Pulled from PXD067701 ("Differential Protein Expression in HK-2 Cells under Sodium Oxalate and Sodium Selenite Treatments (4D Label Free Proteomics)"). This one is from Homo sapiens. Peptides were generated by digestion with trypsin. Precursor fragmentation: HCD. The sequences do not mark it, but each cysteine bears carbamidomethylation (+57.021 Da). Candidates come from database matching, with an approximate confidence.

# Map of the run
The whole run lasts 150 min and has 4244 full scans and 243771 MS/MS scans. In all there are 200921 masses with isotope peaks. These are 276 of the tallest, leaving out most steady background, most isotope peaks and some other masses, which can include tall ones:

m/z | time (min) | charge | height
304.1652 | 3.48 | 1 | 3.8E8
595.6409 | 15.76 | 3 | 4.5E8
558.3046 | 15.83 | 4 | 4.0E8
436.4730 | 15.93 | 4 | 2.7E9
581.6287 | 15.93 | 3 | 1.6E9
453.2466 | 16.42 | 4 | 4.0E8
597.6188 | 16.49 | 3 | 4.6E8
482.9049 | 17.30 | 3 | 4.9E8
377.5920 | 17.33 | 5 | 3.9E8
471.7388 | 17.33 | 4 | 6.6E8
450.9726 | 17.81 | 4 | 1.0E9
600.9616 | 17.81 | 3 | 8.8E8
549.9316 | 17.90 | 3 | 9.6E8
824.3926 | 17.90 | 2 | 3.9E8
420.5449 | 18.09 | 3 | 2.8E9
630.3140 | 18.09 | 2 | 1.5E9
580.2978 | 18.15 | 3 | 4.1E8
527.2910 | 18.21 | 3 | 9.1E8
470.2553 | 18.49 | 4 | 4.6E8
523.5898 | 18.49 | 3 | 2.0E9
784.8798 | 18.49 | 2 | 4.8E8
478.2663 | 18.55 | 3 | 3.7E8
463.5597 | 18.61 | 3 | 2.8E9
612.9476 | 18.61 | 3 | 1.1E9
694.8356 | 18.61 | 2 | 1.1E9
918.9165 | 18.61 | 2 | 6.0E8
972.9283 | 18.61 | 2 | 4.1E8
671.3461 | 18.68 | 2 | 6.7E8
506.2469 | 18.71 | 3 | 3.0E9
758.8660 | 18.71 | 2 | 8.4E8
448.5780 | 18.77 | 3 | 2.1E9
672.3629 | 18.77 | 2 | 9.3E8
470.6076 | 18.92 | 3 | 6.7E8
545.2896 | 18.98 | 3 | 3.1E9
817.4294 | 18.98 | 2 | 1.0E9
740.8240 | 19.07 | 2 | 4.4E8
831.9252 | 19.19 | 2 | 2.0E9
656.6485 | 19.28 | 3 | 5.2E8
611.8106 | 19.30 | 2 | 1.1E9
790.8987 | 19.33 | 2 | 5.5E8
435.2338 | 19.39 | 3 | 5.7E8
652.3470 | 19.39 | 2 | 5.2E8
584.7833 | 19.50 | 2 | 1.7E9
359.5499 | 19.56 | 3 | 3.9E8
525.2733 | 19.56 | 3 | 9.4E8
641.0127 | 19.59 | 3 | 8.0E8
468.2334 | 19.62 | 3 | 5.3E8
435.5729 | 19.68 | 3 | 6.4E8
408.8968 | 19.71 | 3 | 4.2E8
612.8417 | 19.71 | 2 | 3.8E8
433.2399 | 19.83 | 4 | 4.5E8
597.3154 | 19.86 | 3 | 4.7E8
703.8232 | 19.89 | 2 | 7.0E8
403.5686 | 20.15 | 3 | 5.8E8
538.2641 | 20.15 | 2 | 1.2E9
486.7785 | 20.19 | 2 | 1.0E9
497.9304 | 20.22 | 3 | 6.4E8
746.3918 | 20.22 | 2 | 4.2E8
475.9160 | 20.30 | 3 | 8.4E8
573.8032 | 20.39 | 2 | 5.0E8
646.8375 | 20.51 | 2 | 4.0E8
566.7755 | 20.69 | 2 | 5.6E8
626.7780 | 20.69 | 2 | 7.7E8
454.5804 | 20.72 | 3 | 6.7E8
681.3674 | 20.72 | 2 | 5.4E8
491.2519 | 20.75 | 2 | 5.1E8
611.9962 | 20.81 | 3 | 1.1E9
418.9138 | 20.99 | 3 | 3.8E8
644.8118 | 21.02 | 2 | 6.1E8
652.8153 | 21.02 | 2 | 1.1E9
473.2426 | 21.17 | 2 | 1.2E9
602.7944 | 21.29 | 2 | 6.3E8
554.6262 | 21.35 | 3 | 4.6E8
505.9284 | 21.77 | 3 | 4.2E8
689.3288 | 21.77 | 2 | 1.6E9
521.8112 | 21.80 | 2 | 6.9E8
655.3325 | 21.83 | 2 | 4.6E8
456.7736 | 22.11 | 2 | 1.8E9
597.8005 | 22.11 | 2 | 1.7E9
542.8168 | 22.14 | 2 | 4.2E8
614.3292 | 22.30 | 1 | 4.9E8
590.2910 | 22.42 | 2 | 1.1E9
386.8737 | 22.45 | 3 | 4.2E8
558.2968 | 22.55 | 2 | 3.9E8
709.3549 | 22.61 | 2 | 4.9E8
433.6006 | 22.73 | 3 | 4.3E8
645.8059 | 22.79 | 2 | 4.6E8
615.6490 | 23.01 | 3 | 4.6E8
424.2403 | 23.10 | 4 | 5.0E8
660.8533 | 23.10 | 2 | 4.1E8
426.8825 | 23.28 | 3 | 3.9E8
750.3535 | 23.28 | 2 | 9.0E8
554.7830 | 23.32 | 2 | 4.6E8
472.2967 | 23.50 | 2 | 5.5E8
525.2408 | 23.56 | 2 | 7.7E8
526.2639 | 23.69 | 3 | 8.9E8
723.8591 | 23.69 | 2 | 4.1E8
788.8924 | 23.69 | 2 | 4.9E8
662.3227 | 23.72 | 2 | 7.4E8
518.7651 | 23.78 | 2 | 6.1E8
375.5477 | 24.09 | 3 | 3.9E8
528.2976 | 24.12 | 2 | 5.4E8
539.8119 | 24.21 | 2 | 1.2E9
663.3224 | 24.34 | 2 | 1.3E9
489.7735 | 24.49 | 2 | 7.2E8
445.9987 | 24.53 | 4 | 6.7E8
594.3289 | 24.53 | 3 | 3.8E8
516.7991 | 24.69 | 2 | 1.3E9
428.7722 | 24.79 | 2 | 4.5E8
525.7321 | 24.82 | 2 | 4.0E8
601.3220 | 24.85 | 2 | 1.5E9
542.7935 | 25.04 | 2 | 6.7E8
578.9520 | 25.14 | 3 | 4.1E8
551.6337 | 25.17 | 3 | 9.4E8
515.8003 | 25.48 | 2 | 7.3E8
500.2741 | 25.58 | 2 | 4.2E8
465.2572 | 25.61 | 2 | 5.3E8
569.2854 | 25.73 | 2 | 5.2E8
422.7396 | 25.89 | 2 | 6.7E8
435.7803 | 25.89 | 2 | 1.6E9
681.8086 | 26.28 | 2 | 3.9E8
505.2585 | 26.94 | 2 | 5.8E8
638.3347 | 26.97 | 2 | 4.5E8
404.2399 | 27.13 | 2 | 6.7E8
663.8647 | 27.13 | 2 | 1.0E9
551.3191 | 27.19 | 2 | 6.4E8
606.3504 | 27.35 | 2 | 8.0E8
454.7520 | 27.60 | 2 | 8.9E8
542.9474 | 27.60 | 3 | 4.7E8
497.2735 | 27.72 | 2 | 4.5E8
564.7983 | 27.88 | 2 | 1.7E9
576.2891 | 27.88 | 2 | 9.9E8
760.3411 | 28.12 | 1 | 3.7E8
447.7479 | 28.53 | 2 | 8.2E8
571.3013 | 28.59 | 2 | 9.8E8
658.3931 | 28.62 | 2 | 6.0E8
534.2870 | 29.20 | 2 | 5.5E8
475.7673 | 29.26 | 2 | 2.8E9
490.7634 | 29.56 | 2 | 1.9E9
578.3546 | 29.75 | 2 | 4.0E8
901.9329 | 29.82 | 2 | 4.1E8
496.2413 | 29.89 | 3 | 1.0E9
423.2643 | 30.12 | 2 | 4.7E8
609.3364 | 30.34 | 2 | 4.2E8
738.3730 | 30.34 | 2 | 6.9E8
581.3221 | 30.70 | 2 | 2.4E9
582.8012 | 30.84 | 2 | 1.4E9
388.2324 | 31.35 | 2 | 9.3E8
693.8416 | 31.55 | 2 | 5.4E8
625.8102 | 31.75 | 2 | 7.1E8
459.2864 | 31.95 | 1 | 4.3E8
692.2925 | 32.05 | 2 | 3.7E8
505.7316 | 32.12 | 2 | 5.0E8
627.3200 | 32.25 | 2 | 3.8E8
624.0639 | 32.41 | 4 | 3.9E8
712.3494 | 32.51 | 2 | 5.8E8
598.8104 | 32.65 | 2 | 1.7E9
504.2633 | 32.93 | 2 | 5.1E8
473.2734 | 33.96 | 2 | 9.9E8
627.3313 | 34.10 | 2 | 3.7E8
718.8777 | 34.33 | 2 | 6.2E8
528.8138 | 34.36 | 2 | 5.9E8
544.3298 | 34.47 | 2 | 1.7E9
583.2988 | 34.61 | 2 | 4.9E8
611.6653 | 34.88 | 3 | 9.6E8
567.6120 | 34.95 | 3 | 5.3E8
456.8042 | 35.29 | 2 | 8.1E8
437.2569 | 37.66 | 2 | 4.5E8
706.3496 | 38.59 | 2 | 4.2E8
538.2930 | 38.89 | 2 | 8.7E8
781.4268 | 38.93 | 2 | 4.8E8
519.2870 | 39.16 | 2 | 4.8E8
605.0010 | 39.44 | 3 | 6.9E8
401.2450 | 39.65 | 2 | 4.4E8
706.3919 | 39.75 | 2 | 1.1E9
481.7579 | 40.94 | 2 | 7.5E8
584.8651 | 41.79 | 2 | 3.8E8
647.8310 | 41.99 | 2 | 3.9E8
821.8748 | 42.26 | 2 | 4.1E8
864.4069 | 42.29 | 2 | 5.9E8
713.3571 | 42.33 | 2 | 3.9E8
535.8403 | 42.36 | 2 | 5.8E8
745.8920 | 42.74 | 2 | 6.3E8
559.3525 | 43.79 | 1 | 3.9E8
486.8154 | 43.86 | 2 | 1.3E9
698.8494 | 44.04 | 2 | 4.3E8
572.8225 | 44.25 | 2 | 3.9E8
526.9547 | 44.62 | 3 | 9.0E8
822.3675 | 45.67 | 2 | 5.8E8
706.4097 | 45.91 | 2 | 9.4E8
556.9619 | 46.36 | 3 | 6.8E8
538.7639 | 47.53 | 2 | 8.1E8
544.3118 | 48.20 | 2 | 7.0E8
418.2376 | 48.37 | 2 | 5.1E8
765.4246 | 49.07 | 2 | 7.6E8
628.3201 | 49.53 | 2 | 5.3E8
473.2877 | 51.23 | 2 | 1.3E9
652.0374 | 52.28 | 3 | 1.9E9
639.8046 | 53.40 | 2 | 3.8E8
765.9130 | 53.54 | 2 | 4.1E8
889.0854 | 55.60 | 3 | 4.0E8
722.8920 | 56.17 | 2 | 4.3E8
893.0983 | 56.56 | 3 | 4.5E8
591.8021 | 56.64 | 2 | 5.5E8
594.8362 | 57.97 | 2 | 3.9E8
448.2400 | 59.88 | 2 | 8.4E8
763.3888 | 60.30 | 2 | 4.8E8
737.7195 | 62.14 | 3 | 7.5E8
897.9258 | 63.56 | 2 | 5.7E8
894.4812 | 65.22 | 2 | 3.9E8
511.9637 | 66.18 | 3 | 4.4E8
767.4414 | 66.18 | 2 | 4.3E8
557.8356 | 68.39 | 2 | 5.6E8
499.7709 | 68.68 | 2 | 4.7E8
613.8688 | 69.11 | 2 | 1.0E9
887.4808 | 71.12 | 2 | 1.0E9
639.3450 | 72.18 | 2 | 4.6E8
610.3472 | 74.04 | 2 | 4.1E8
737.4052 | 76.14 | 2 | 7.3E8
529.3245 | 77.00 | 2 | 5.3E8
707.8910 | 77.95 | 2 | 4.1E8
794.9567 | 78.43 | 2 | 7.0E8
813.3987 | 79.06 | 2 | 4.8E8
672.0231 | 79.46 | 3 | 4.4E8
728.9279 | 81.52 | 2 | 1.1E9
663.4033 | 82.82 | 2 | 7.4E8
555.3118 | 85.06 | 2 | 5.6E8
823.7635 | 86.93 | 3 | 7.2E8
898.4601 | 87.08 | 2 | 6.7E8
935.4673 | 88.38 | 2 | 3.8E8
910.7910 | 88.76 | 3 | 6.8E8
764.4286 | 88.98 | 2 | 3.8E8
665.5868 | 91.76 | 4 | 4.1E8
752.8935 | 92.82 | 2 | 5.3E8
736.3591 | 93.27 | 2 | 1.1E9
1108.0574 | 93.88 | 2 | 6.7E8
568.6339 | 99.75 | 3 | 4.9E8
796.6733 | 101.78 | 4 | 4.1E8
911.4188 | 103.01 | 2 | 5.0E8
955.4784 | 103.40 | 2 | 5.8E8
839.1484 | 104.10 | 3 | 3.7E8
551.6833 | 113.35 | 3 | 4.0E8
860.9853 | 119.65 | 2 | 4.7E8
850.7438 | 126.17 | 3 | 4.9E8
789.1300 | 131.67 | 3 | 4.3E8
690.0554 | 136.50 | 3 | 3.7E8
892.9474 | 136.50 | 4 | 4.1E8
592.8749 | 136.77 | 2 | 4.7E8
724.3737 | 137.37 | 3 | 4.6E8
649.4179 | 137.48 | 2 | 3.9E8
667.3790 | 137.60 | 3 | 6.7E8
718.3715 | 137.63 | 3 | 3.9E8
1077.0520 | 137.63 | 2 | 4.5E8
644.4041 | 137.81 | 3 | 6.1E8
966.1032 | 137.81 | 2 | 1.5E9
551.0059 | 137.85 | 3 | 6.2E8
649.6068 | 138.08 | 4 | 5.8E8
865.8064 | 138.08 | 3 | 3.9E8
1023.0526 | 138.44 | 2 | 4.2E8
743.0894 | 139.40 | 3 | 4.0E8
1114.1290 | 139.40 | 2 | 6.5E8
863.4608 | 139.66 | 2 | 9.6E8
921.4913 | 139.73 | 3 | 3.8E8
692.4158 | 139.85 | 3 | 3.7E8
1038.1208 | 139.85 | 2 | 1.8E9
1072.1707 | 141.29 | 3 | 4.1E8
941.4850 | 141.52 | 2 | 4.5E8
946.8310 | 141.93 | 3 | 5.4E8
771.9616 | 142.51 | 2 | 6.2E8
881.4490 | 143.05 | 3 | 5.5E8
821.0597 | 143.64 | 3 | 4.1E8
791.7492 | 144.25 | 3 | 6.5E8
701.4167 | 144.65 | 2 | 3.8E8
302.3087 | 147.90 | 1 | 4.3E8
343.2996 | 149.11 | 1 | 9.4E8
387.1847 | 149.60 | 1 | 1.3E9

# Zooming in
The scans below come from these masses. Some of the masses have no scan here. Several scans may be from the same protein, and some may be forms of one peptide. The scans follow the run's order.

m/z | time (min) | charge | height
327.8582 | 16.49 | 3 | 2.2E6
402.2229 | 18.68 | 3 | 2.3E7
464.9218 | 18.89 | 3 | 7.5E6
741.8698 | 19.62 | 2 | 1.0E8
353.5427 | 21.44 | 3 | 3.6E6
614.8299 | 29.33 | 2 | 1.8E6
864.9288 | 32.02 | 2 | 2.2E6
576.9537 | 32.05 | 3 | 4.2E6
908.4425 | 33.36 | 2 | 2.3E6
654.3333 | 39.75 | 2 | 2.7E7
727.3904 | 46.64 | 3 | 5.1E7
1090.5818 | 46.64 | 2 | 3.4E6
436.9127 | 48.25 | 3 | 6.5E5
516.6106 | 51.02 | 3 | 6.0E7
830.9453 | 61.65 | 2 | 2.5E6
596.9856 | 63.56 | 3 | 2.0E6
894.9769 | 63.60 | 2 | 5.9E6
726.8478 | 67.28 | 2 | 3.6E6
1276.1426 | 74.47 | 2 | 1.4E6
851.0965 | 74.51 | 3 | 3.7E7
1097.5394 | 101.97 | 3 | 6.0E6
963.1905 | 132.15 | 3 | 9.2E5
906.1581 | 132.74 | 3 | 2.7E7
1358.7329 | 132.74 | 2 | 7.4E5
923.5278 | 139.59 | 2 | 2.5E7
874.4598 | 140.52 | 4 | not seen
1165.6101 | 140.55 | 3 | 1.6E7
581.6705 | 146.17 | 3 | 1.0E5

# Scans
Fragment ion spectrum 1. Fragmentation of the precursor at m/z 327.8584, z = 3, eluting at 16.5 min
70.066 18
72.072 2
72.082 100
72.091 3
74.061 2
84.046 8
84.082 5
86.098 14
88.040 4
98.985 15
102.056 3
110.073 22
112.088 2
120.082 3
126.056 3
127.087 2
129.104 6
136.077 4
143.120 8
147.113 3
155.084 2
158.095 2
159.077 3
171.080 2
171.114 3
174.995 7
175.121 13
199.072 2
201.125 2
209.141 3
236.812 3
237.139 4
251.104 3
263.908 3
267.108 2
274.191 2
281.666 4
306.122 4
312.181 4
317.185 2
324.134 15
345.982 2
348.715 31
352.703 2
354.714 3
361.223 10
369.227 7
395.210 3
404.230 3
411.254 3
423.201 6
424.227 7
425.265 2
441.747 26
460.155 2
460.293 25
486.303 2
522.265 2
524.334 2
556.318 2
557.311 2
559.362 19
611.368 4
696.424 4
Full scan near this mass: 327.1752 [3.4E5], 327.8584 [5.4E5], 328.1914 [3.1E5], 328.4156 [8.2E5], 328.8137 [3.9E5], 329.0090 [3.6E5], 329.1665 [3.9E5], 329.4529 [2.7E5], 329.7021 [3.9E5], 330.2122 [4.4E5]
Top candidate: VGEHVVSVR, secure, 99%
Source protein: Filamin-C (FLNC, Q14315)
Ion assignments: immonium V at 72.082, y6^2 at 348.715, y8^2 at 441.747, y4 at 460.293, immonium H at 110.073, y5 at 559.362, int. GEH at 324.134, y1 at 175.121, y3 at 361.223, immonium E-H2O at 84.046, b4 at 423.201, a2 at 129.104, int. GEH-H2O at 306.122, y6 at 696.424, int. HV at 237.139, immonium E at 102.056, y7-H2O^2 at 404.230, int. HV-CO at 209.141, a4 at 395.210, y1-NH3 at 158.095, y2 at 274.191, immonium R-NH3 at 112.088

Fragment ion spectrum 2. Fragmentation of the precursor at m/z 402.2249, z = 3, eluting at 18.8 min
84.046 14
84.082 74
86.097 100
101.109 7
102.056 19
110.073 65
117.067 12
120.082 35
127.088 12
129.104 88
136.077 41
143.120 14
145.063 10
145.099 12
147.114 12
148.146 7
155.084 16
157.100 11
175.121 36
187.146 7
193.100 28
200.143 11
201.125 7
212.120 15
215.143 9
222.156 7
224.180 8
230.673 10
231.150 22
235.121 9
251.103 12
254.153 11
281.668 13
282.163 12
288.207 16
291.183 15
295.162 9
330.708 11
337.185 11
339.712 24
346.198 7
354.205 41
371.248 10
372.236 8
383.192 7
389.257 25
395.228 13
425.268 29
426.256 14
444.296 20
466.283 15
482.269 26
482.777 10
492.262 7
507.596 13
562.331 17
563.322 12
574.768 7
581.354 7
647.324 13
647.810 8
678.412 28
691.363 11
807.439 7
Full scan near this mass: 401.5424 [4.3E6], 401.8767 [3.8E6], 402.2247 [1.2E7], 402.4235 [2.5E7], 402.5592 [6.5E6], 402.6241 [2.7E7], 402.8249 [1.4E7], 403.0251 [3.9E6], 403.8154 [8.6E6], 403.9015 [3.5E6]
Top candidate: SGPGVEPHGVLR, secure, 99%
Source protein: Filamin-C (FLNC, Q14315)
Ion assignments: immonium L/I at 86.097, immonium H at 110.073, y10^3 at 354.205, y1 at 175.121, y6 at 678.412, y9^2 at 482.269, y6^2 at 339.712, y4 at 444.296, immonium E at 102.056, y2 at 288.207, y5^2 at 291.183, immonium E-H2O at 84.046, y7-H2O^2 at 395.228, a2 at 117.067, int. PGV at 254.153, b2 at 145.063, y7 at 807.439, y5 at 581.354

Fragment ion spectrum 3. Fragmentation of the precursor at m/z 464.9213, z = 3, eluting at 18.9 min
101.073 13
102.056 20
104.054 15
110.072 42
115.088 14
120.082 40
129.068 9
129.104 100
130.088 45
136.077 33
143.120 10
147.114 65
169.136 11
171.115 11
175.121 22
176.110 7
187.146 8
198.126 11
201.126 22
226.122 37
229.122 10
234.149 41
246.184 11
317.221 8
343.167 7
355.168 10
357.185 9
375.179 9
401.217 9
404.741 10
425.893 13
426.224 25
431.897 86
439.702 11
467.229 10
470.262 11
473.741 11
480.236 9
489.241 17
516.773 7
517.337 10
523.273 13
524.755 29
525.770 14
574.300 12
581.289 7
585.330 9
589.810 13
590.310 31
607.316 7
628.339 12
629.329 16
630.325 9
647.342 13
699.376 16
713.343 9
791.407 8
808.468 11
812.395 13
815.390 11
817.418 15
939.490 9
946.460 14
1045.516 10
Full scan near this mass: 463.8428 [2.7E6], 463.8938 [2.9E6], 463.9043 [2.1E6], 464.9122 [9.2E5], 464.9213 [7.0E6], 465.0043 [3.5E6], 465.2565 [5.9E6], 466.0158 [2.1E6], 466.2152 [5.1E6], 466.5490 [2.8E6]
Top candidate: VPQEMGPHTVAVK, secure, 99%
Source protein: Filamin-C (FLNC, Q14315)
Ion assignments: y1-H2O at 129.104, y12^3 at 431.897, y1 at 147.114, y1-NH3 at 130.088, immonium H at 110.072, immonium E at 102.056, immonium M at 104.054, y11-H2O^2 at 589.810, immonium Q at 101.073, y12^2 at 647.342, y8 at 808.468, a2 at 169.136, y9^2 at 470.262, y2 at 246.184, y5 at 517.337, y8^2 at 404.741, y3 at 317.221

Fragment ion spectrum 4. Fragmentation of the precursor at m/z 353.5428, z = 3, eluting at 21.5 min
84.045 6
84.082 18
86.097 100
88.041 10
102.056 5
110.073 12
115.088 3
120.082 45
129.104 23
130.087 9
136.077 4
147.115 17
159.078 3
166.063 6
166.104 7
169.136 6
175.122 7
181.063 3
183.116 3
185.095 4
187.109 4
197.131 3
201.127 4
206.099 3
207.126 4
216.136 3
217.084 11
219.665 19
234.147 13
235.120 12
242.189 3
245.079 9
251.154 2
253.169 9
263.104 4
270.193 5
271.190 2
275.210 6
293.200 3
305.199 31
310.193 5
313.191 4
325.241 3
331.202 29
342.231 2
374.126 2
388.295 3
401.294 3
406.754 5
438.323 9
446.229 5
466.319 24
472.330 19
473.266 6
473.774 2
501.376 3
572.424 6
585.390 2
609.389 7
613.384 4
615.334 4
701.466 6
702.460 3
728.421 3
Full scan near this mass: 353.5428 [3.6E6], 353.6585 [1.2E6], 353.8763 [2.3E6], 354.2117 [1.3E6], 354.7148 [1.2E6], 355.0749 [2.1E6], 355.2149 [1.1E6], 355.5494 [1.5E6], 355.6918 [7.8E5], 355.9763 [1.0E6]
Top candidate: IRPVFDPSK, secure, 99%
Source protein: Filamin-C (FLNC, Q14315)
Ion assignments: immonium L/I at 86.097, immonium F at 120.082, y3 at 331.202, b4 at 466.319, y1-H2O at 129.104, immonium K-NH3 at 84.082, y1 at 147.115, y2 at 234.147, immonium D at 88.041, y1-NH3 at 130.087, b2-NH3 at 253.169, a4 at 438.323, b3-H2O^2 at 175.122, y3^2 at 166.104, y8^2 at 473.266, int. PV-CO at 169.136, b2 at 270.193, y4 at 446.229, int. PS at 185.095, b5 at 613.384, int. FD at 263.104, y3-H2O at 313.191, int. PV at 197.131, y2-H2O at 216.136, b6 at 728.421, a5 at 585.390

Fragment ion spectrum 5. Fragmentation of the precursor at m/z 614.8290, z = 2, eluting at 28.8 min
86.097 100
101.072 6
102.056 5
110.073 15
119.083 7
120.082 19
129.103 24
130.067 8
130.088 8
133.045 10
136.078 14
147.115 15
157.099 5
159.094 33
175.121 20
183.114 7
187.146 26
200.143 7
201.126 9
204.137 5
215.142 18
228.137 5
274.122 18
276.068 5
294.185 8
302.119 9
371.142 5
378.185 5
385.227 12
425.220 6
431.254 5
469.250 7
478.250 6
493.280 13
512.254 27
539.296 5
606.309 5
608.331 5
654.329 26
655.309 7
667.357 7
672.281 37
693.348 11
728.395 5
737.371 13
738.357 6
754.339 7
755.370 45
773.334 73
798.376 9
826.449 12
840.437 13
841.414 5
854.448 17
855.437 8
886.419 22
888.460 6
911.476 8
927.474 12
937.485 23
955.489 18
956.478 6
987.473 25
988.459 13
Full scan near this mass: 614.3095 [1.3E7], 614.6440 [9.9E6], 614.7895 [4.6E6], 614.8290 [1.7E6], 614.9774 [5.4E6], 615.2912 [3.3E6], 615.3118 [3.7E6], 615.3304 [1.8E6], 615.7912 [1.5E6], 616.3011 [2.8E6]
Top candidate: unassigned

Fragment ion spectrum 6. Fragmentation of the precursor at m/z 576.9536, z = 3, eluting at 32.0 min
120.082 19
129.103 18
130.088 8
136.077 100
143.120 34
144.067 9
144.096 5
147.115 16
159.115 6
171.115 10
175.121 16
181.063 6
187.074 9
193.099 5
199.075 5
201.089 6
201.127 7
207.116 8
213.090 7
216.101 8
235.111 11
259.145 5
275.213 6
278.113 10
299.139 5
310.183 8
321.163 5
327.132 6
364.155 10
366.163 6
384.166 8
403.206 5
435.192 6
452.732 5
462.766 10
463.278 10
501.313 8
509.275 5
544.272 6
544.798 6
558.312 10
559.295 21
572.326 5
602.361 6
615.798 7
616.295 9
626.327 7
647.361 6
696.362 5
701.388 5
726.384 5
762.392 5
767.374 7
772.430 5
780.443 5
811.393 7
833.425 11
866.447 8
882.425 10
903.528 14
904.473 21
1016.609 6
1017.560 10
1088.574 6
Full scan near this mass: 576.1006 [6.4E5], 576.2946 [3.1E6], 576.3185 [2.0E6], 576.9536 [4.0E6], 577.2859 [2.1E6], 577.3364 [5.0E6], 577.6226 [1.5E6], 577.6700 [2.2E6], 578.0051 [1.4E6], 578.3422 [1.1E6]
Top candidate: GGYAEYALAADHTVYK, secure, 99%
Source protein: Quinone oxidoreductase (CRYZ, Q08257)
Ion assignments: immonium Y at 136.077, y8 at 904.473, y1-H2O at 129.103, y1 at 147.115, y7 at 833.425, y9 at 1017.560, int. YAE at 364.155, b3 at 278.113, y2 at 310.183, y1-NH3 at 130.088, y11^2 at 626.327, y10 at 1088.574, int. AEYA at 435.192, y5 at 647.361, y10^2 at 544.798, y9^2 at 509.275, y6 at 762.392, y8^2 at 452.732

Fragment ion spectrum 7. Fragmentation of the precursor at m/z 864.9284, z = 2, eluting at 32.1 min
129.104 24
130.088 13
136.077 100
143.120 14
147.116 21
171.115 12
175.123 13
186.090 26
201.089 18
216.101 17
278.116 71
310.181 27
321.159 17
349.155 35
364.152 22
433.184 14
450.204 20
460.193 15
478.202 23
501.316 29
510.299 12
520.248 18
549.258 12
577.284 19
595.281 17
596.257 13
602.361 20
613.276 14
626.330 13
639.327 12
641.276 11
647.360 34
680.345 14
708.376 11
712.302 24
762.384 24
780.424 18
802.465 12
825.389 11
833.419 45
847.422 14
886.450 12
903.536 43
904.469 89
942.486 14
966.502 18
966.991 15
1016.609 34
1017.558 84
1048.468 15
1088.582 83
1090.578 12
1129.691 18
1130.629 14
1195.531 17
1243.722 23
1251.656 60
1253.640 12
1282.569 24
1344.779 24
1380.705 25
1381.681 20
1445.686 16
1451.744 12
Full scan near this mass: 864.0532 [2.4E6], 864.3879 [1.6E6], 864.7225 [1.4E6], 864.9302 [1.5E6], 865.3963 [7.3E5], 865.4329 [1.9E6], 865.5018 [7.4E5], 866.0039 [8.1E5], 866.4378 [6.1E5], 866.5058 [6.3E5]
Same neutral mass as scan 6, at another charge and at about the same time. Recurring here: that scan's y2, y5, y6, y7, y8, y9, y10 and y11^2.
Top candidate: GGYAEYALAADHTVYK, secure, 99%
Source protein: Quinone oxidoreductase (CRYZ, Q08257)
Ion assignments: immonium Y at 136.077, y8 at 904.469, y9 at 1017.558, y10 at 1088.582, b3 at 278.116, y11 at 1251.656, y7 at 833.419, b4 at 349.155, y5 at 647.360, y2 at 310.181, y12 at 1380.705, b7 at 712.302, y1-H2O at 129.104, y6 at 762.384, b5 at 478.202, y1 at 147.116, a5 at 450.204, int. AE at 201.089, a4 at 321.159, b5-H2O at 460.193, y11^2 at 626.330, y1-NH3 at 130.088, y4 at 510.299, y13 at 1451.744, y8-H2O at 886.450, b8 at 825.389, b6 at 641.276

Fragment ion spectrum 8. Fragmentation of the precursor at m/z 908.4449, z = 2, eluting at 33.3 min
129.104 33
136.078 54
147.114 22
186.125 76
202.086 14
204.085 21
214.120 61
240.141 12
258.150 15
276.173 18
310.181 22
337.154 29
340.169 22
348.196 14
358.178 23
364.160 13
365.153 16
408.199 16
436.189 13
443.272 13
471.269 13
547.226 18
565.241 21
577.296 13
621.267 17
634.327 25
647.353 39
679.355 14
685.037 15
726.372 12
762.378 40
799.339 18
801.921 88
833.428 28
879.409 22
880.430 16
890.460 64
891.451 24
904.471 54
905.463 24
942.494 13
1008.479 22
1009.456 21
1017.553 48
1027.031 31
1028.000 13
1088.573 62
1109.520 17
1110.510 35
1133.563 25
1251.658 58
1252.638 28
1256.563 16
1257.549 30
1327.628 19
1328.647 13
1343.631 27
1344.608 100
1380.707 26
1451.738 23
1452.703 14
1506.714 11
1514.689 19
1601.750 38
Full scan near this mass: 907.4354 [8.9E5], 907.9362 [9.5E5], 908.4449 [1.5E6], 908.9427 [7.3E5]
Against scan 7, this peptide measures about 87.03 Da heavier. Shared peaks include that scan's y2, y5, y7, y8, y9, y11, y12 and y13. Shifted by that mass: scan 7's b3 to 365.153 (b4 here), b4 to 436.189 (b5 here), b5 to 565.241 (b6 here), b7 to 799.339 (b8 here).
Top candidate: SGGYAEYALAADHTVYK, secure, 99%
Source protein: Quinone oxidoreductase (CRYZ, Q08257)
Ion assignments: y11 at 1251.658, y8 at 904.471, immonium Y at 136.078, y9 at 1017.553, y5 at 647.353, y1-H2O at 129.104, a4 at 337.154, y7 at 833.428, y12 at 1380.707, y13 at 1451.738, y1 at 147.114, y2 at 310.181, b6 at 565.241, b6-H2O at 547.226, b8 at 799.339, b4 at 365.153, int. YAL at 348.196, b3 at 202.086, b5 at 436.189, y13^2 at 726.372, b15 at 1506.714

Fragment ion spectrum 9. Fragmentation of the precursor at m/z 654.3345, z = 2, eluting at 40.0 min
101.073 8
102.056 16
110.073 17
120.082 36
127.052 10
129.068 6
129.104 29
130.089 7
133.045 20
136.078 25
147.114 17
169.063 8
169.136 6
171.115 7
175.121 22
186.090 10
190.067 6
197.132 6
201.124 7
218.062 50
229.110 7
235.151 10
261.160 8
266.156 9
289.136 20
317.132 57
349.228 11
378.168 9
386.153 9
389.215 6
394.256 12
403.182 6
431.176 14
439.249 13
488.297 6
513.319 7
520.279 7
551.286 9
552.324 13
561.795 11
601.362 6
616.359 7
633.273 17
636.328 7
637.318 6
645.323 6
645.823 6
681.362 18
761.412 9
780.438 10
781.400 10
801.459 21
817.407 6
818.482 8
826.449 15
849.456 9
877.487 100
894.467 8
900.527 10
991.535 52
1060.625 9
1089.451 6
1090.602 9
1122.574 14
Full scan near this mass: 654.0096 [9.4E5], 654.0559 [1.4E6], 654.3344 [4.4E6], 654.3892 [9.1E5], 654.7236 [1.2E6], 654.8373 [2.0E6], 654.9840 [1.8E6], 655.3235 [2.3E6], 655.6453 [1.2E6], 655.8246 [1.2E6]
Top candidate: CGVNPVETYIR, secure, 99%
Source protein: Quinone oxidoreductase (CRYZ, Q08257)
Ion assignments: y7 at 877.487, b3 at 317.132, y8 at 991.535, b2 at 218.062, immonium Y at 136.078, y1 at 175.121, a1 at 133.045, a3 at 289.136, y5 at 681.362, immonium E at 102.056, b4 at 431.176, y7^2 at 439.249, y4 at 552.324, y6 at 780.438, y9 at 1090.602, int. PV-CO at 169.136, prec-NH3^2 at 645.823, a2 at 190.067, a4 at 403.182, prec-H2O^2 at 645.323, int. PV at 197.132

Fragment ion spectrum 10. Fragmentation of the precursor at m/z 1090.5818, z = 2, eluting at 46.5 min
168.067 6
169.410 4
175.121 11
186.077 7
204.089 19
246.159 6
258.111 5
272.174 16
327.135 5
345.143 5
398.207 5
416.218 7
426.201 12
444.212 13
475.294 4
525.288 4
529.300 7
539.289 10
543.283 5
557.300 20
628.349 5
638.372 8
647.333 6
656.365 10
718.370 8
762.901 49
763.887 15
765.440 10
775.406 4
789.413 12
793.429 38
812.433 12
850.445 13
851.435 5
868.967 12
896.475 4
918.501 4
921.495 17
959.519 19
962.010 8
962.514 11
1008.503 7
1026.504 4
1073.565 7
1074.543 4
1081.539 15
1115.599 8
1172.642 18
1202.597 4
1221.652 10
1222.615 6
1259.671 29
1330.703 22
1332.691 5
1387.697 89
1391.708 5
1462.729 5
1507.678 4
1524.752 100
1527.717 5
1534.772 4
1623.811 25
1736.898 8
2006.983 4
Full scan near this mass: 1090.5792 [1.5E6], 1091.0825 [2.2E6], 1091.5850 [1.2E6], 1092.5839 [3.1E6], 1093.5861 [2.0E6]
Top candidate: AGESVLVHGASGGVGLAACQIAR, secure, 99%
Source protein: Quinone oxidoreductase (CRYZ, Q08257)
Ion assignments: y16 at 1524.752, y15 at 1387.697, y16^2 at 762.901, b8 at 793.429, y13 at 1259.671, y17 at 1623.811, y14 at 1330.703, b6 at 557.300, y9 at 959.519, y12 at 1172.642, b10 at 921.495, prec-H2O^2 at 1081.539, b5 at 444.212, b9 at 850.445, y17^2 at 812.433, y7 at 789.413, y18^2 at 868.967, b5-H2O at 426.201, y20^2 iso1 at 962.514, y1 at 175.121, b7 at 656.365, b14 at 1221.652, b6-H2O at 539.289, y18 at 1736.898, y6 at 718.370, y20^2 at 962.010, y11 at 1115.599, b11 at 1008.503, a5 at 416.218, a6 at 529.300, y2 at 246.159, y5 at 647.333, b4 at 345.143, b4-H2O at 327.135, b16 at 1391.708, b3 at 258.111, b8-H2O at 775.406, y19^2 at 918.501

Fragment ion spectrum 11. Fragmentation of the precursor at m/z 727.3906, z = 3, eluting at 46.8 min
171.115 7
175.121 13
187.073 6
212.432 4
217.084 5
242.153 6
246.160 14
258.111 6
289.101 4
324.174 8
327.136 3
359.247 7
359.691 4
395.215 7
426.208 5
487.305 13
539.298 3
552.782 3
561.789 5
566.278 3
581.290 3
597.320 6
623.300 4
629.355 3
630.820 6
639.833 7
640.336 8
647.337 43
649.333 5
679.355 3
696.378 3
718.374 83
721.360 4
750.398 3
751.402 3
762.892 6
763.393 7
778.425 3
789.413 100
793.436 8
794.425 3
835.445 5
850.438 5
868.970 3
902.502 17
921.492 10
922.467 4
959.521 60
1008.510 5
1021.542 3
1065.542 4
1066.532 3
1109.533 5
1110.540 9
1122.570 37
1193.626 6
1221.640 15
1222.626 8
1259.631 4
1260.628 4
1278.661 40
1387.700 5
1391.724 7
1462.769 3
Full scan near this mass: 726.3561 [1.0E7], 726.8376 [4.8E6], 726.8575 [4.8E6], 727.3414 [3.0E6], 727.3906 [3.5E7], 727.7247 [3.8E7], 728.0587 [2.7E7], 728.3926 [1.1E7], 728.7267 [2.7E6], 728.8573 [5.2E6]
Same neutral mass as scan 10, at another charge and at about the same time. Shared peaks include that scan's y1, y2, y5, y6, y7, y9, y16^2 and y18^2.
Top candidate: AGESVLVHGASGGVGLAACQIAR, secure, 99%
Source protein: Quinone oxidoreductase (CRYZ, Q08257)
Ion assignments: y7 at 789.413, y6 at 718.374, y9 at 959.521, y5 at 647.337, b15 at 1278.661, b13 at 1122.570, y8 at 902.502, b14 at 1221.640, y2 at 246.160, y4 at 487.305, y1 at 175.121, b10 at 921.492, b15^2 iso1 at 640.336, b8 at 793.436, y5^2 at 324.174, y16^2 iso1 at 763.393, int. GL at 171.115, y7^2 at 395.215, b15^2 at 639.833, b16 at 1391.724, y3 at 359.247, int. QI at 242.153, y16^2 at 762.892, int. GE at 187.073, b3 at 258.111, b15-H2O^2 at 630.820, int. ES at 217.084, b13^2 at 561.789, b5-H2O at 426.208, b11 at 1008.510, b9 at 850.438, b15-H2O at 1260.628, y6^2 at 359.691, int. CQ at 289.101, b12 at 1065.542, y18^2 at 868.970, b6-H2O at 539.298, b4-H2O at 327.136, b16^2 at 696.378, b17 at 1462.769, b13-H2O^2 at 552.782

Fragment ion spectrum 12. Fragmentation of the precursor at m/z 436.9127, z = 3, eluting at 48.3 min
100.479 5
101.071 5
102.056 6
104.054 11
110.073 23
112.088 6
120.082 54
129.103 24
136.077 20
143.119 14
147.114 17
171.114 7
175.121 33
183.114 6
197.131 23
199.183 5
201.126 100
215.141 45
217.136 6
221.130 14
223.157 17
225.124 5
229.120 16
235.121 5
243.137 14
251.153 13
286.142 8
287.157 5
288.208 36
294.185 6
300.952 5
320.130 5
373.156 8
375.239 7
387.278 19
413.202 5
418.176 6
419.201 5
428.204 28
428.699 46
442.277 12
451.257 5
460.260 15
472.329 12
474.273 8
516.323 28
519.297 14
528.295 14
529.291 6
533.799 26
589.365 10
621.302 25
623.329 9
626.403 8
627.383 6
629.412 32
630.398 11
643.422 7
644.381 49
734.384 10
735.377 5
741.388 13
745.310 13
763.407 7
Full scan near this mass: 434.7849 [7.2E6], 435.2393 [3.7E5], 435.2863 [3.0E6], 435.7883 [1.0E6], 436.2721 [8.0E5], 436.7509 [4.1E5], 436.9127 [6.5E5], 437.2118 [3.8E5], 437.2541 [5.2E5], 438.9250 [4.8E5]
Top candidate: ELFRPFGSISR, secure, 99%
Source protein: Eukaryotic translation initiation factor 3 subunit G (EIF3G, O75821)
Ion assignments: immonium F at 120.082, a2 at 215.141, y1 at 175.121, y9^2 at 533.799, y8^2 at 460.260, b2 at 243.137, b4-H2O at 528.295, y5 at 519.297, y3 at 375.239, immonium R-NH3 at 112.088, a1 at 102.056, b2-H2O at 225.124, y8-H2O^2 at 451.257

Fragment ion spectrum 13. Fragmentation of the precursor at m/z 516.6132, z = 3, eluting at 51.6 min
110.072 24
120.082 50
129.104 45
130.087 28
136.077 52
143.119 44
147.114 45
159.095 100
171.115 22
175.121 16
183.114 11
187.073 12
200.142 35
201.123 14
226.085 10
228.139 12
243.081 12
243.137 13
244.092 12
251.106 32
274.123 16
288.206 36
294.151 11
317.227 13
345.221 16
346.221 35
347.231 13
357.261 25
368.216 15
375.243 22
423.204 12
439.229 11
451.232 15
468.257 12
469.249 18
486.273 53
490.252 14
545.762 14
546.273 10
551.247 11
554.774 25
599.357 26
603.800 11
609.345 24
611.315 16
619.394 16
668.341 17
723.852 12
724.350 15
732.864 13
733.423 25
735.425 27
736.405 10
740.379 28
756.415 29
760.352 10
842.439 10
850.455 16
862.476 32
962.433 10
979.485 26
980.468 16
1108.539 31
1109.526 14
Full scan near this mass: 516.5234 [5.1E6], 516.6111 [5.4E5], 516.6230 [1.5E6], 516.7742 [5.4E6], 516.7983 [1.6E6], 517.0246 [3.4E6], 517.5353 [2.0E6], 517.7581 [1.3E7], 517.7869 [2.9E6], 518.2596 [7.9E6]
Top candidate: VAGVIEAVGDNASAFK, uncertain, 60%; alternatively other, uncertain, 40%
Source protein: Quinone oxidoreductase (CRYZ, Q08257), if the peptide is right
Ion assignments: immonium F at 120.082, y1 at 147.114, y1-H2O at 129.104, a2 at 143.119, a3 at 200.142, y11 at 1108.539, y1-NH3 at 130.087, y11^2 at 554.774, b2 at 171.115, y12^2 at 611.315, y11-H2O^2 at 545.762, y10^2 at 490.252, b3 at 228.139, y3^2 at 183.114

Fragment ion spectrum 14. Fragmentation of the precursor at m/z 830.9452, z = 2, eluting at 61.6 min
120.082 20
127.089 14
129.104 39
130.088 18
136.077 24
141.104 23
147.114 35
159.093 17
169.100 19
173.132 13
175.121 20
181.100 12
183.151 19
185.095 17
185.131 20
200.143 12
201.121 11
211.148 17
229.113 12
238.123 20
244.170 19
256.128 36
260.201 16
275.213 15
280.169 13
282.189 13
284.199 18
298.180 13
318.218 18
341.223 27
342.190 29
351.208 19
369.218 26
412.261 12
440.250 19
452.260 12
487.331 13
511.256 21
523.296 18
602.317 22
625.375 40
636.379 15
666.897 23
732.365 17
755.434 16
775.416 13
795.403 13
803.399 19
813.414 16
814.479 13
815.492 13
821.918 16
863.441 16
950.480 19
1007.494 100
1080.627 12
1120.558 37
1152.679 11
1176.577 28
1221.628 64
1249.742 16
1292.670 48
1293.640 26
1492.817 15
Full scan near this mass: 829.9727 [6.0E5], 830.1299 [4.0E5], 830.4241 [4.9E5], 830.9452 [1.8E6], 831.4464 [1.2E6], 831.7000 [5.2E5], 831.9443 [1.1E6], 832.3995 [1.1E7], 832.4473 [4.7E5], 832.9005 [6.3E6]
Top candidate: APSIATIGSTCDLNLK, secure, 99%
Source protein: Filamin-C (FLNC, Q14315)
Ion assignments: y9 at 1007.494, y11 at 1221.628, y12 at 1292.670, y1-H2O at 129.104, b3 at 256.128, y1 at 147.114, a4 at 341.223, b4 at 369.218, a2 at 141.104, y11-H2O^2 at 602.317, int. IA at 185.131, b3-H2O at 238.123, b4-H2O at 351.208, b2 at 169.100, b5 at 440.250, y8 at 950.480, b6-H2O at 523.296, y1-NH3 at 130.088, int. PS at 185.095, y2 at 260.201, y7 at 863.441, b7-H2O at 636.379, int. PSI-H2O at 280.169, int. PSI at 298.180, y4 at 487.331, a5 at 412.261

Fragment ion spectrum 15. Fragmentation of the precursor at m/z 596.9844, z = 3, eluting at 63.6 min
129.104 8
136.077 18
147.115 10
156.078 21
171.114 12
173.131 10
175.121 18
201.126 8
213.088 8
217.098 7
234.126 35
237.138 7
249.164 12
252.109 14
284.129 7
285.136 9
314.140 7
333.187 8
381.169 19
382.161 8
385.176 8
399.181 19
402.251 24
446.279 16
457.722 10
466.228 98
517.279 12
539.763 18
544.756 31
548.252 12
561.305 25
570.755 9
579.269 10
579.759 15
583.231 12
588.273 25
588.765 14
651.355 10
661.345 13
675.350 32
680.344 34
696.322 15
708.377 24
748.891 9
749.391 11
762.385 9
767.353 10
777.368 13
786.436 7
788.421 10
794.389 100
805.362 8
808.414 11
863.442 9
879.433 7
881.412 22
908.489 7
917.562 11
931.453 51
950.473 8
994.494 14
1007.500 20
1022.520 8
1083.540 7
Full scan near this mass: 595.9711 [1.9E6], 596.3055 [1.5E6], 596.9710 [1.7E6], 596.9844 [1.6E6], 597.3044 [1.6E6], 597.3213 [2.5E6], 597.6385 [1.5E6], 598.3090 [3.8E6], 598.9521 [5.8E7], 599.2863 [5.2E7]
Relative to scan 14, the neutral mass is about 128.06 Da heavier. Shared peaks include scan 14's y1, y7, y8 and y9.
Top candidate: QAPSIATIGSTCDLNLK, probable, 90%
Source protein: Filamin-C (FLNC, Q14315)
Ion assignments: y9 at 1007.500, b7-H2O at 651.355, y1 at 147.115, y6 at 762.385, y7 at 863.442, y1-H2O at 129.104, y8 at 950.473, b10-H2O at 908.489
Probable second peptide in the scan: VHGECIANLSFDITGR/3 at m/z 596.97, with y1 at 175.121, b2 at 237.138, y4 at 446.279, y5 at 561.305, b6 at 696.322, y6 at 708.377, b9 at 994.494

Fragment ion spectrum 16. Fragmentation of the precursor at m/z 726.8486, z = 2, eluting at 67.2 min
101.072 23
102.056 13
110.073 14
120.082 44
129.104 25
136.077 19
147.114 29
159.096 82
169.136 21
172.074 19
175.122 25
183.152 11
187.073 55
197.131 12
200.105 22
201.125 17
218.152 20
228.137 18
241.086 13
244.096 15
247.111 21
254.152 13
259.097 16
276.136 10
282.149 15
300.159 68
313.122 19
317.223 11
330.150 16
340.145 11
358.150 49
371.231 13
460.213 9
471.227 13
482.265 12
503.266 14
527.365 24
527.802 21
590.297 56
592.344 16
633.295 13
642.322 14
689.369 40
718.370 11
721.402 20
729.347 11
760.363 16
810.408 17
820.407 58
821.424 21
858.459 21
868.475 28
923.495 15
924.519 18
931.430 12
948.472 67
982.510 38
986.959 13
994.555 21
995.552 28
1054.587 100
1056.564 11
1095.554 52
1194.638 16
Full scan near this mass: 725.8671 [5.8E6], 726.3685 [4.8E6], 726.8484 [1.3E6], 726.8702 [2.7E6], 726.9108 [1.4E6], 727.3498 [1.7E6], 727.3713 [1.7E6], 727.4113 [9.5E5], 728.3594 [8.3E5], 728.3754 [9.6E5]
Top candidate: GNWFQMVSAQER, secure, 99%
Source protein: Filamin-C (FLNC, Q14315)
Ion assignments: immonium W at 159.096, y8 at 948.472, y7 at 820.407, y5 at 590.297, immonium F at 120.082, y6 at 689.369, y1 at 175.122, immonium Q at 101.072, b2 at 172.074, y4 at 503.266, immonium E at 102.056, b3-H2O at 340.145

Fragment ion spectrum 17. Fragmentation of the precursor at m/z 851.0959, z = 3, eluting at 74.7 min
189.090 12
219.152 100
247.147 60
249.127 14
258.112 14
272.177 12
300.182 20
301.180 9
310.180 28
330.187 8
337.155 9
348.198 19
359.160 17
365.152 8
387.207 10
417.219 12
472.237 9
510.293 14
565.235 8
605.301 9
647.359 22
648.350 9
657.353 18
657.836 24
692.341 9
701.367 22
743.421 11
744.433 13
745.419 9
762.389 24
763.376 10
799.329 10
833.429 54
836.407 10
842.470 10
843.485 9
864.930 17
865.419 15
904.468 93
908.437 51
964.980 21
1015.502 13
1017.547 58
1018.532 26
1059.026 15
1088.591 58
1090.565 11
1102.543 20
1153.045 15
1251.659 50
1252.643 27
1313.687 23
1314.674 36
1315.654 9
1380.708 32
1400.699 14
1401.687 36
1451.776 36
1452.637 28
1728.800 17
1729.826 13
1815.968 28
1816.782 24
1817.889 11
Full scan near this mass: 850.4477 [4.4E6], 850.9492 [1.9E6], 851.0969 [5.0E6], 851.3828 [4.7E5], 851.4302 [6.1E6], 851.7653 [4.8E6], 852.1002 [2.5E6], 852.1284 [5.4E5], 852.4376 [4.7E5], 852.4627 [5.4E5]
Against scan 8, this peptide measures about 735.39 Da heavier. Shared peaks include that scan's y2, y5, y7, y8, y9, y11 and y12.
Top candidate: VFTSSTISGGYAEYALAADHTVYK, secure, 99%
Source protein: Quinone oxidoreductase (CRYZ, Q08257)
Ion assignments: a2 at 219.152, y8 at 904.468, b2 at 247.147, y10 at 1088.591, y9 at 1017.547, y7 at 833.429, y17^2 at 908.437, y11 at 1251.659, y12 at 1380.708, y2 at 310.180, y6 at 762.389, y5 at 647.359, y18^2 at 964.980, y21^2 at 1102.543, b3 at 348.198, y16 at 1728.800, y16^2 at 864.930, y20^2 at 1059.026, y22^2 at 1153.045, int. AAD at 258.112, int. FT at 249.127, y4 at 510.293, y19^2 at 1015.502, y7^2 at 417.219, int. TS at 189.090, y15^2 at 836.407, b6-H2O at 605.301, int. SGGY at 365.152, b3-H2O at 330.187

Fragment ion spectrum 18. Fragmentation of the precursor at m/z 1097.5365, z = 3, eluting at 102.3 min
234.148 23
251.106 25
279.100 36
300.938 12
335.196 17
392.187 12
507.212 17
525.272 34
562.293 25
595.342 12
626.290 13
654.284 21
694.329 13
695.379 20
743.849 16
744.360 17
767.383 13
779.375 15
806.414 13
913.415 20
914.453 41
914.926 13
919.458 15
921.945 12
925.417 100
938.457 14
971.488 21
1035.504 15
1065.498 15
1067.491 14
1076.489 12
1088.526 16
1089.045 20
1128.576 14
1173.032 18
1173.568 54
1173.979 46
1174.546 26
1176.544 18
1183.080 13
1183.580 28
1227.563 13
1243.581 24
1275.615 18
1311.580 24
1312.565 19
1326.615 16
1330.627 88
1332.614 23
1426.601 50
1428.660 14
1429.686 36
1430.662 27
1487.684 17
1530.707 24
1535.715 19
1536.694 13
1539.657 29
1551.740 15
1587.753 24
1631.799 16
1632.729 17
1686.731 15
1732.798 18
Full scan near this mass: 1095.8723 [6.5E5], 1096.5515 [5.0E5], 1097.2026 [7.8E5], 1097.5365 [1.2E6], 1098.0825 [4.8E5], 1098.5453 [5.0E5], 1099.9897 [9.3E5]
Top candidate: KFGNSEFDPPGPN[Deamidated]VATTTVSDDVSMTFITSK, uncertain, 55%; alternatively KFGNSEFDPPGPNVATTTVSDDVSMTFITSK selected as M+1, outside chance, 20%; alternatively other, outside chance, 25%
Either deamidation, or the instrument picked a heavier isotope.
Source protein: Eukaryotic translation initiation factor 3 subunit G (EIF3G, O75821), if the peptide is right
Ion assignments, assuming the first: b8 at 925.417, y12 at 1330.627, y8 at 914.453, y13 at 1429.686, y23^2 at 1183.580, y14 at 1530.707, y11 at 1243.581, y2 at 234.148, b11 at 1176.544, y16 at 1732.798, y3 at 335.196, b14 at 1487.684, y15 at 1631.799, y10 at 1128.576, y5 at 595.342

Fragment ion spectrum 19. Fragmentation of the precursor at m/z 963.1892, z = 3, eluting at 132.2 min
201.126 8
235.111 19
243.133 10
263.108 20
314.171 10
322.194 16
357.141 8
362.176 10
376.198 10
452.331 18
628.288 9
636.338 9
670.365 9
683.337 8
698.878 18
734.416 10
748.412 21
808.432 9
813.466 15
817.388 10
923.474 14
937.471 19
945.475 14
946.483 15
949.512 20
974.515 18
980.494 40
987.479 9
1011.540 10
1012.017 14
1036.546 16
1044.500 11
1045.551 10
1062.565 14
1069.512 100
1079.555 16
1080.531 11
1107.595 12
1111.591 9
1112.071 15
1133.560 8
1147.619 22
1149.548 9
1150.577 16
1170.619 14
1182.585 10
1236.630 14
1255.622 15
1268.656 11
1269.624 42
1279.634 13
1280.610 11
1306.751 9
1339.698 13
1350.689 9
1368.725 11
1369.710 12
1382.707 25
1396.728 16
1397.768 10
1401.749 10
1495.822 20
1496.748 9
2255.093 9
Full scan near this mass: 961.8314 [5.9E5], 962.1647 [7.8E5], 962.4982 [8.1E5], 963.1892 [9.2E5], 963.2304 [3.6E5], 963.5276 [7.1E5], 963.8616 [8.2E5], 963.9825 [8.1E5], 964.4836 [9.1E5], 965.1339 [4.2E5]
Top candidate: KPLLPYTPGSDVAGVIEAVGDNASAFKK[Carbamyl], outside chance, 25%; alternatively KPLLPYTPGSDVAGVIEAVGDNASAFK[Carbamyl]K, outside chance, 15%; alternatively other, uncertain, 60%
Positional isomers that this scan does not fully resolve.
Source protein: Quinone oxidoreductase (CRYZ, Q08257), if the peptide is right
Ion assignments, assuming the first: y9 at 980.494, b15^2 at 748.412, b15 at 1495.822, b14^2 at 698.878, b4 at 452.331, b20-NH3^2 at 974.515, y11 at 1150.577, y10 at 1079.555, b14 at 1396.728, y8 at 923.474, y12 at 1279.634, int. IEA at 314.171, y7 at 808.432, b13^2 at 670.365, y11-NH3 at 1133.560, int. PGSD at 357.141

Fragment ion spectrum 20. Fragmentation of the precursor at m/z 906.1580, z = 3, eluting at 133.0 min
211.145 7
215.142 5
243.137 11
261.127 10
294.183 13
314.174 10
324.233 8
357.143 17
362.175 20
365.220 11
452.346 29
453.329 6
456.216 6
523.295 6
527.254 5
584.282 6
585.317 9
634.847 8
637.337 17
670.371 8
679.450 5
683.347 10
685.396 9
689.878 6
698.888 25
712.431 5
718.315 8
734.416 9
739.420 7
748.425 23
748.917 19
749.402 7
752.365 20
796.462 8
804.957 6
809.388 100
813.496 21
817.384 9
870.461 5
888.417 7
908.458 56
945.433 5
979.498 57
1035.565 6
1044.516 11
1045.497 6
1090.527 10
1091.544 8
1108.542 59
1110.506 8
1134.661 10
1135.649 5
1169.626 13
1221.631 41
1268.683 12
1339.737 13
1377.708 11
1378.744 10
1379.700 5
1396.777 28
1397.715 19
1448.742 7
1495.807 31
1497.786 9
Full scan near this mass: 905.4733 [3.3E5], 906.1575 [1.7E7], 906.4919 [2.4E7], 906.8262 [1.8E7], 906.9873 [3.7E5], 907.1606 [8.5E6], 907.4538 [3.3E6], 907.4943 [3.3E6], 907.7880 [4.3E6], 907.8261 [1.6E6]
Top candidate: KPLLPYTPGSDVAGVIEAVGDNASAFK, secure, 99%
Source protein: Quinone oxidoreductase (CRYZ, Q08257)
Ion assignments: y8 at 809.388, y11 at 1108.542, y10 at 979.498, y9 at 908.458, y12 at 1221.631, b15 at 1495.807, b14 at 1396.777, b14^2 at 698.888, b15^2 at 748.425, b7 at 813.496, int. PYT at 362.175, y7 at 752.365, int. PGSD at 357.143, y6 at 637.337, b11 at 1169.626, y2 at 294.183, b13 at 1339.737, b12 at 1268.683, int. IE at 243.137, y14 at 1377.708, y3 at 365.220, int. IEA at 314.174, int. PY at 261.127, y11-H2O at 1090.527, b14-H2O at 1378.744, b11^2 at 585.317, int. PLLPYT at 685.396, b13^2 at 670.371, b12^2 at 634.847, int. PLL at 324.233, b7-NH3 at 796.462, b15-H2O^2 at 739.420, int. PL at 211.145, y15 at 1448.742, b16^2 at 804.957, int. PGSDV at 456.216, b14-H2O^2 at 689.878, y5 at 523.295, int. PGSDVA at 527.254, b6 at 712.431, b14-NH3 at 1379.700, int. IE-CO at 215.142

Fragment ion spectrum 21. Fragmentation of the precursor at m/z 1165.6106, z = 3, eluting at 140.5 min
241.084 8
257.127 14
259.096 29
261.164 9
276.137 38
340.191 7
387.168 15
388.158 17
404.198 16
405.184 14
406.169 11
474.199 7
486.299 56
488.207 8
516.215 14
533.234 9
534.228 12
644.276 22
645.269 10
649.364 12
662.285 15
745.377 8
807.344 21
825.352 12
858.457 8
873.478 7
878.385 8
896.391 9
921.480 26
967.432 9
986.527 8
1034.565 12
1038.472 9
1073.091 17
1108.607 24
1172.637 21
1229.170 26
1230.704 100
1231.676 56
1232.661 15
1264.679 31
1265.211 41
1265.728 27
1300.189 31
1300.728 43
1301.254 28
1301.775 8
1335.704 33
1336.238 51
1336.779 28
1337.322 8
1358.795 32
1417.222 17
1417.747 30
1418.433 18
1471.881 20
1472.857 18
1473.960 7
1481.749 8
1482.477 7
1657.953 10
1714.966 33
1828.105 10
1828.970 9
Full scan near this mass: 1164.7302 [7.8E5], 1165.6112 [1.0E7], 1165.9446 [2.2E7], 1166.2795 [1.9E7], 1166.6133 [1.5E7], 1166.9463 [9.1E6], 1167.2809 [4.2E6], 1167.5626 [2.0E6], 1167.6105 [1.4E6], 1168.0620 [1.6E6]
Top candidate: EEFQQYAAALQAGMEIGWLKPVIGSQYPLEK, secure, 99%
Source protein: Quinone oxidoreductase (CRYZ, Q08257)
Ion assignments: y11 at 1230.704, y4 at 486.299, int. FQ at 276.137, y15 at 1714.966, y12 at 1358.795, b2 at 259.096, y22^2 at 1229.170, y8 at 921.480, y20^2 at 1108.607, b5-H2O at 644.276, y21^2 at 1172.637, b6-H2O at 807.344, y13 at 1471.881, b3-H2O at 388.158, y19^2 at 1073.091, int. FQQ at 404.198, b5 at 662.285, b4-H2O at 516.215, int. EFQ at 405.184, int. QQ at 257.127, y5 at 649.364, b6 at 825.352, b4 at 534.228, y9 at 1034.565, b3 at 406.169, b5-NH3 at 645.269, y14 at 1657.953, b9 at 1038.472, b8 at 967.432, b7 at 896.391, b7-H2O at 878.385, b2-H2O at 241.084, int. PLE at 340.191

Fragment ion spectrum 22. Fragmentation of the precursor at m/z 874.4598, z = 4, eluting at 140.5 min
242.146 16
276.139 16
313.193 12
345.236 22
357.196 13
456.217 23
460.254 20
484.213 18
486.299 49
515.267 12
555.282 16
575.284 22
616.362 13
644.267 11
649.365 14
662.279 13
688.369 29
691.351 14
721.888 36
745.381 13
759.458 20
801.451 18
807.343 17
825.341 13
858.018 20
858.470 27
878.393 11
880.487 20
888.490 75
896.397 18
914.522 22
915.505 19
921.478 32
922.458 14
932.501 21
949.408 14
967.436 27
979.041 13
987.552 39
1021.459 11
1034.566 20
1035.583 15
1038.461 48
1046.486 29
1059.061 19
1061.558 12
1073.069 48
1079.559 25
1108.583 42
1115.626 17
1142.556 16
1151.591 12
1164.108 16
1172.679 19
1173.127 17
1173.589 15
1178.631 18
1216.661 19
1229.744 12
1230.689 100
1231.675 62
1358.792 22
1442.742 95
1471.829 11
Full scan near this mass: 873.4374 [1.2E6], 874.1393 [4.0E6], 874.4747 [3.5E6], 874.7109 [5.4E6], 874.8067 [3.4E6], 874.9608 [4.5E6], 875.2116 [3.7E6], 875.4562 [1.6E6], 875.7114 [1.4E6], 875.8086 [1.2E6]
The same neutral mass as scan 21, at another charge and at about the same time. Shared peaks include that scan's y4, y5, y8, y9, y11, y12, y19^2 and y20^2.
Top candidate: EEFQQYAAALQAGMEIGWLKPVIGSQYPLEK, secure, 99%
Source protein: Quinone oxidoreductase (CRYZ, Q08257)
Ion assignments: y11 at 1230.689, y4 at 486.299, b9 at 1038.461, y19^2 at 1073.069, y20^2 at 1108.583, y8 at 921.478, y29^3 at 1079.559, y16^2 at 914.522, y12 at 1358.792, y9 at 1034.566, y10-H2O at 1115.626, b6-H2O at 807.343, y21-NH3^2 at 1164.108, y5 at 649.365, b8-H2O at 949.408, b5 at 662.279, b6 at 825.341, y17^2 at 979.041, y13 at 1471.829, b5-H2O at 644.267

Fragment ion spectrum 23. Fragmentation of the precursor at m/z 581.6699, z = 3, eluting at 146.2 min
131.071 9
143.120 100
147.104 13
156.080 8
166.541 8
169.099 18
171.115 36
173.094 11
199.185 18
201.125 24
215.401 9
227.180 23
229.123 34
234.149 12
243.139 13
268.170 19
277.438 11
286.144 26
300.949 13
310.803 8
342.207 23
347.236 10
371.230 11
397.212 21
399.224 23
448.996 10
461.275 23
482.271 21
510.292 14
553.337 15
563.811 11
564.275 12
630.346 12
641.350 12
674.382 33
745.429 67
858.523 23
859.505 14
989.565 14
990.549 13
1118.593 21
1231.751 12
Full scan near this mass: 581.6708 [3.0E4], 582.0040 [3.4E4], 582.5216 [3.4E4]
Top candidate: GIDIIIEMLANVNLSK, secure, 99%
Source protein: Quinone oxidoreductase (CRYZ, Q08257)
Ion assignments: a2 at 143.120, y7 at 745.429, b2 at 171.115, int. ID at 229.123, y6 at 674.382, b3 at 286.144, int. LS at 201.125, y4 at 461.275, b4 at 399.224, int. II at 227.180, y8 at 858.523, int. IDI at 342.207, y10 at 1118.593, int. II-CO at 199.185, y9 at 989.565, int. IE at 243.139, y2 at 234.149, y3 at 347.236

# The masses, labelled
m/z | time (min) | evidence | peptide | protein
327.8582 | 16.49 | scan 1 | VGEHVVSVR | FLNC
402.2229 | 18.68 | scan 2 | SGPGVEPHGVLR | FLNC
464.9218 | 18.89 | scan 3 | VPQEMGPHTVAVK | FLNC
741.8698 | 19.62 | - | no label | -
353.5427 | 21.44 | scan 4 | IRPVFDPSK | FLNC
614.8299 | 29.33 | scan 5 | no label | -
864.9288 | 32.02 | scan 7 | GGYAEYALAADHTVYK | CRYZ
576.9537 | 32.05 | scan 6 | GGYAEYALAADHTVYK | CRYZ
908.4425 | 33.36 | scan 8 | SGGYAEYALAADHTVYK | CRYZ
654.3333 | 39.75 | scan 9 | CGVNPVETYIR | CRYZ
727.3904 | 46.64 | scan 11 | AGESVLVHGASGGVGLAACQIAR | CRYZ
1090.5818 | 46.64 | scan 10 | AGESVLVHGASGGVGLAACQIAR | CRYZ
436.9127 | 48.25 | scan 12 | ELFRPFGSISR | EIF3G
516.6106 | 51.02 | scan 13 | VAGVIEAVGDNASAFK (uncertain) | CRYZ, if the peptide is right
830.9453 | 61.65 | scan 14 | APSIATIGSTCDLNLK | FLNC
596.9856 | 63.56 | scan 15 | QAPSIATIGSTCDLNLK | FLNC
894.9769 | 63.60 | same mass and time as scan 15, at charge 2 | QAPSIATIGSTCDLNLK | FLNC
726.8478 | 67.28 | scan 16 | GNWFQMVSAQER | FLNC
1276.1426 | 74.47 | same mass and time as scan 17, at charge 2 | VFTSSTISGGYAEYALAADHTVYK | CRYZ
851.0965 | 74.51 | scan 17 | VFTSSTISGGYAEYALAADHTVYK | CRYZ
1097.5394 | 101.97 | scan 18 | KFGNSEFDPPGPN[Deamidated]VATTTVSDDVSMTFITSK (uncertain) | EIF3G, if the peptide is right
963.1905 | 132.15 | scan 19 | KPLLPYTPGSDVAGVIEAVGDNASAFKK[Carbamyl] (only a guess) | CRYZ, if the peptide is right
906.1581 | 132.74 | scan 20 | KPLLPYTPGSDVAGVIEAVGDNASAFK | CRYZ
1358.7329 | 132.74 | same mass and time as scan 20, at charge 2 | KPLLPYTPGSDVAGVIEAVGDNASAFK | CRYZ
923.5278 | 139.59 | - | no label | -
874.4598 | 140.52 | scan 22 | EEFQQYAAALQAGMEIGWLKPVIGSQYPLEK | CRYZ
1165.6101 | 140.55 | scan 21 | EEFQQYAAALQAGMEIGWLKPVIGSQYPLEK | CRYZ
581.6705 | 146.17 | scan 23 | GIDIIIEMLANVNLSK | CRYZ

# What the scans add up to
- Scans 1, 2, 3, 4, 14, 15 and 16: 7 peptides of Filamin-C (FLNC, Q14315). These scans cover residues 1149-1157, 1256-1267, 2010-2018, 2143-2159, 2162-2173 and 2279-2291 of its 2725 residues.
- Scans 6, 7, 8, 9, 10, 11, 17, 20, 21, 22 and 23: 8 peptides of Quinone oxidoreductase (CRYZ, Q08257). These scans cover residues 45-55, 62-88, 93-116, 148-170, 217-232 and 277-307 of its 329 residues. Scans 13 and 19 may belong here too.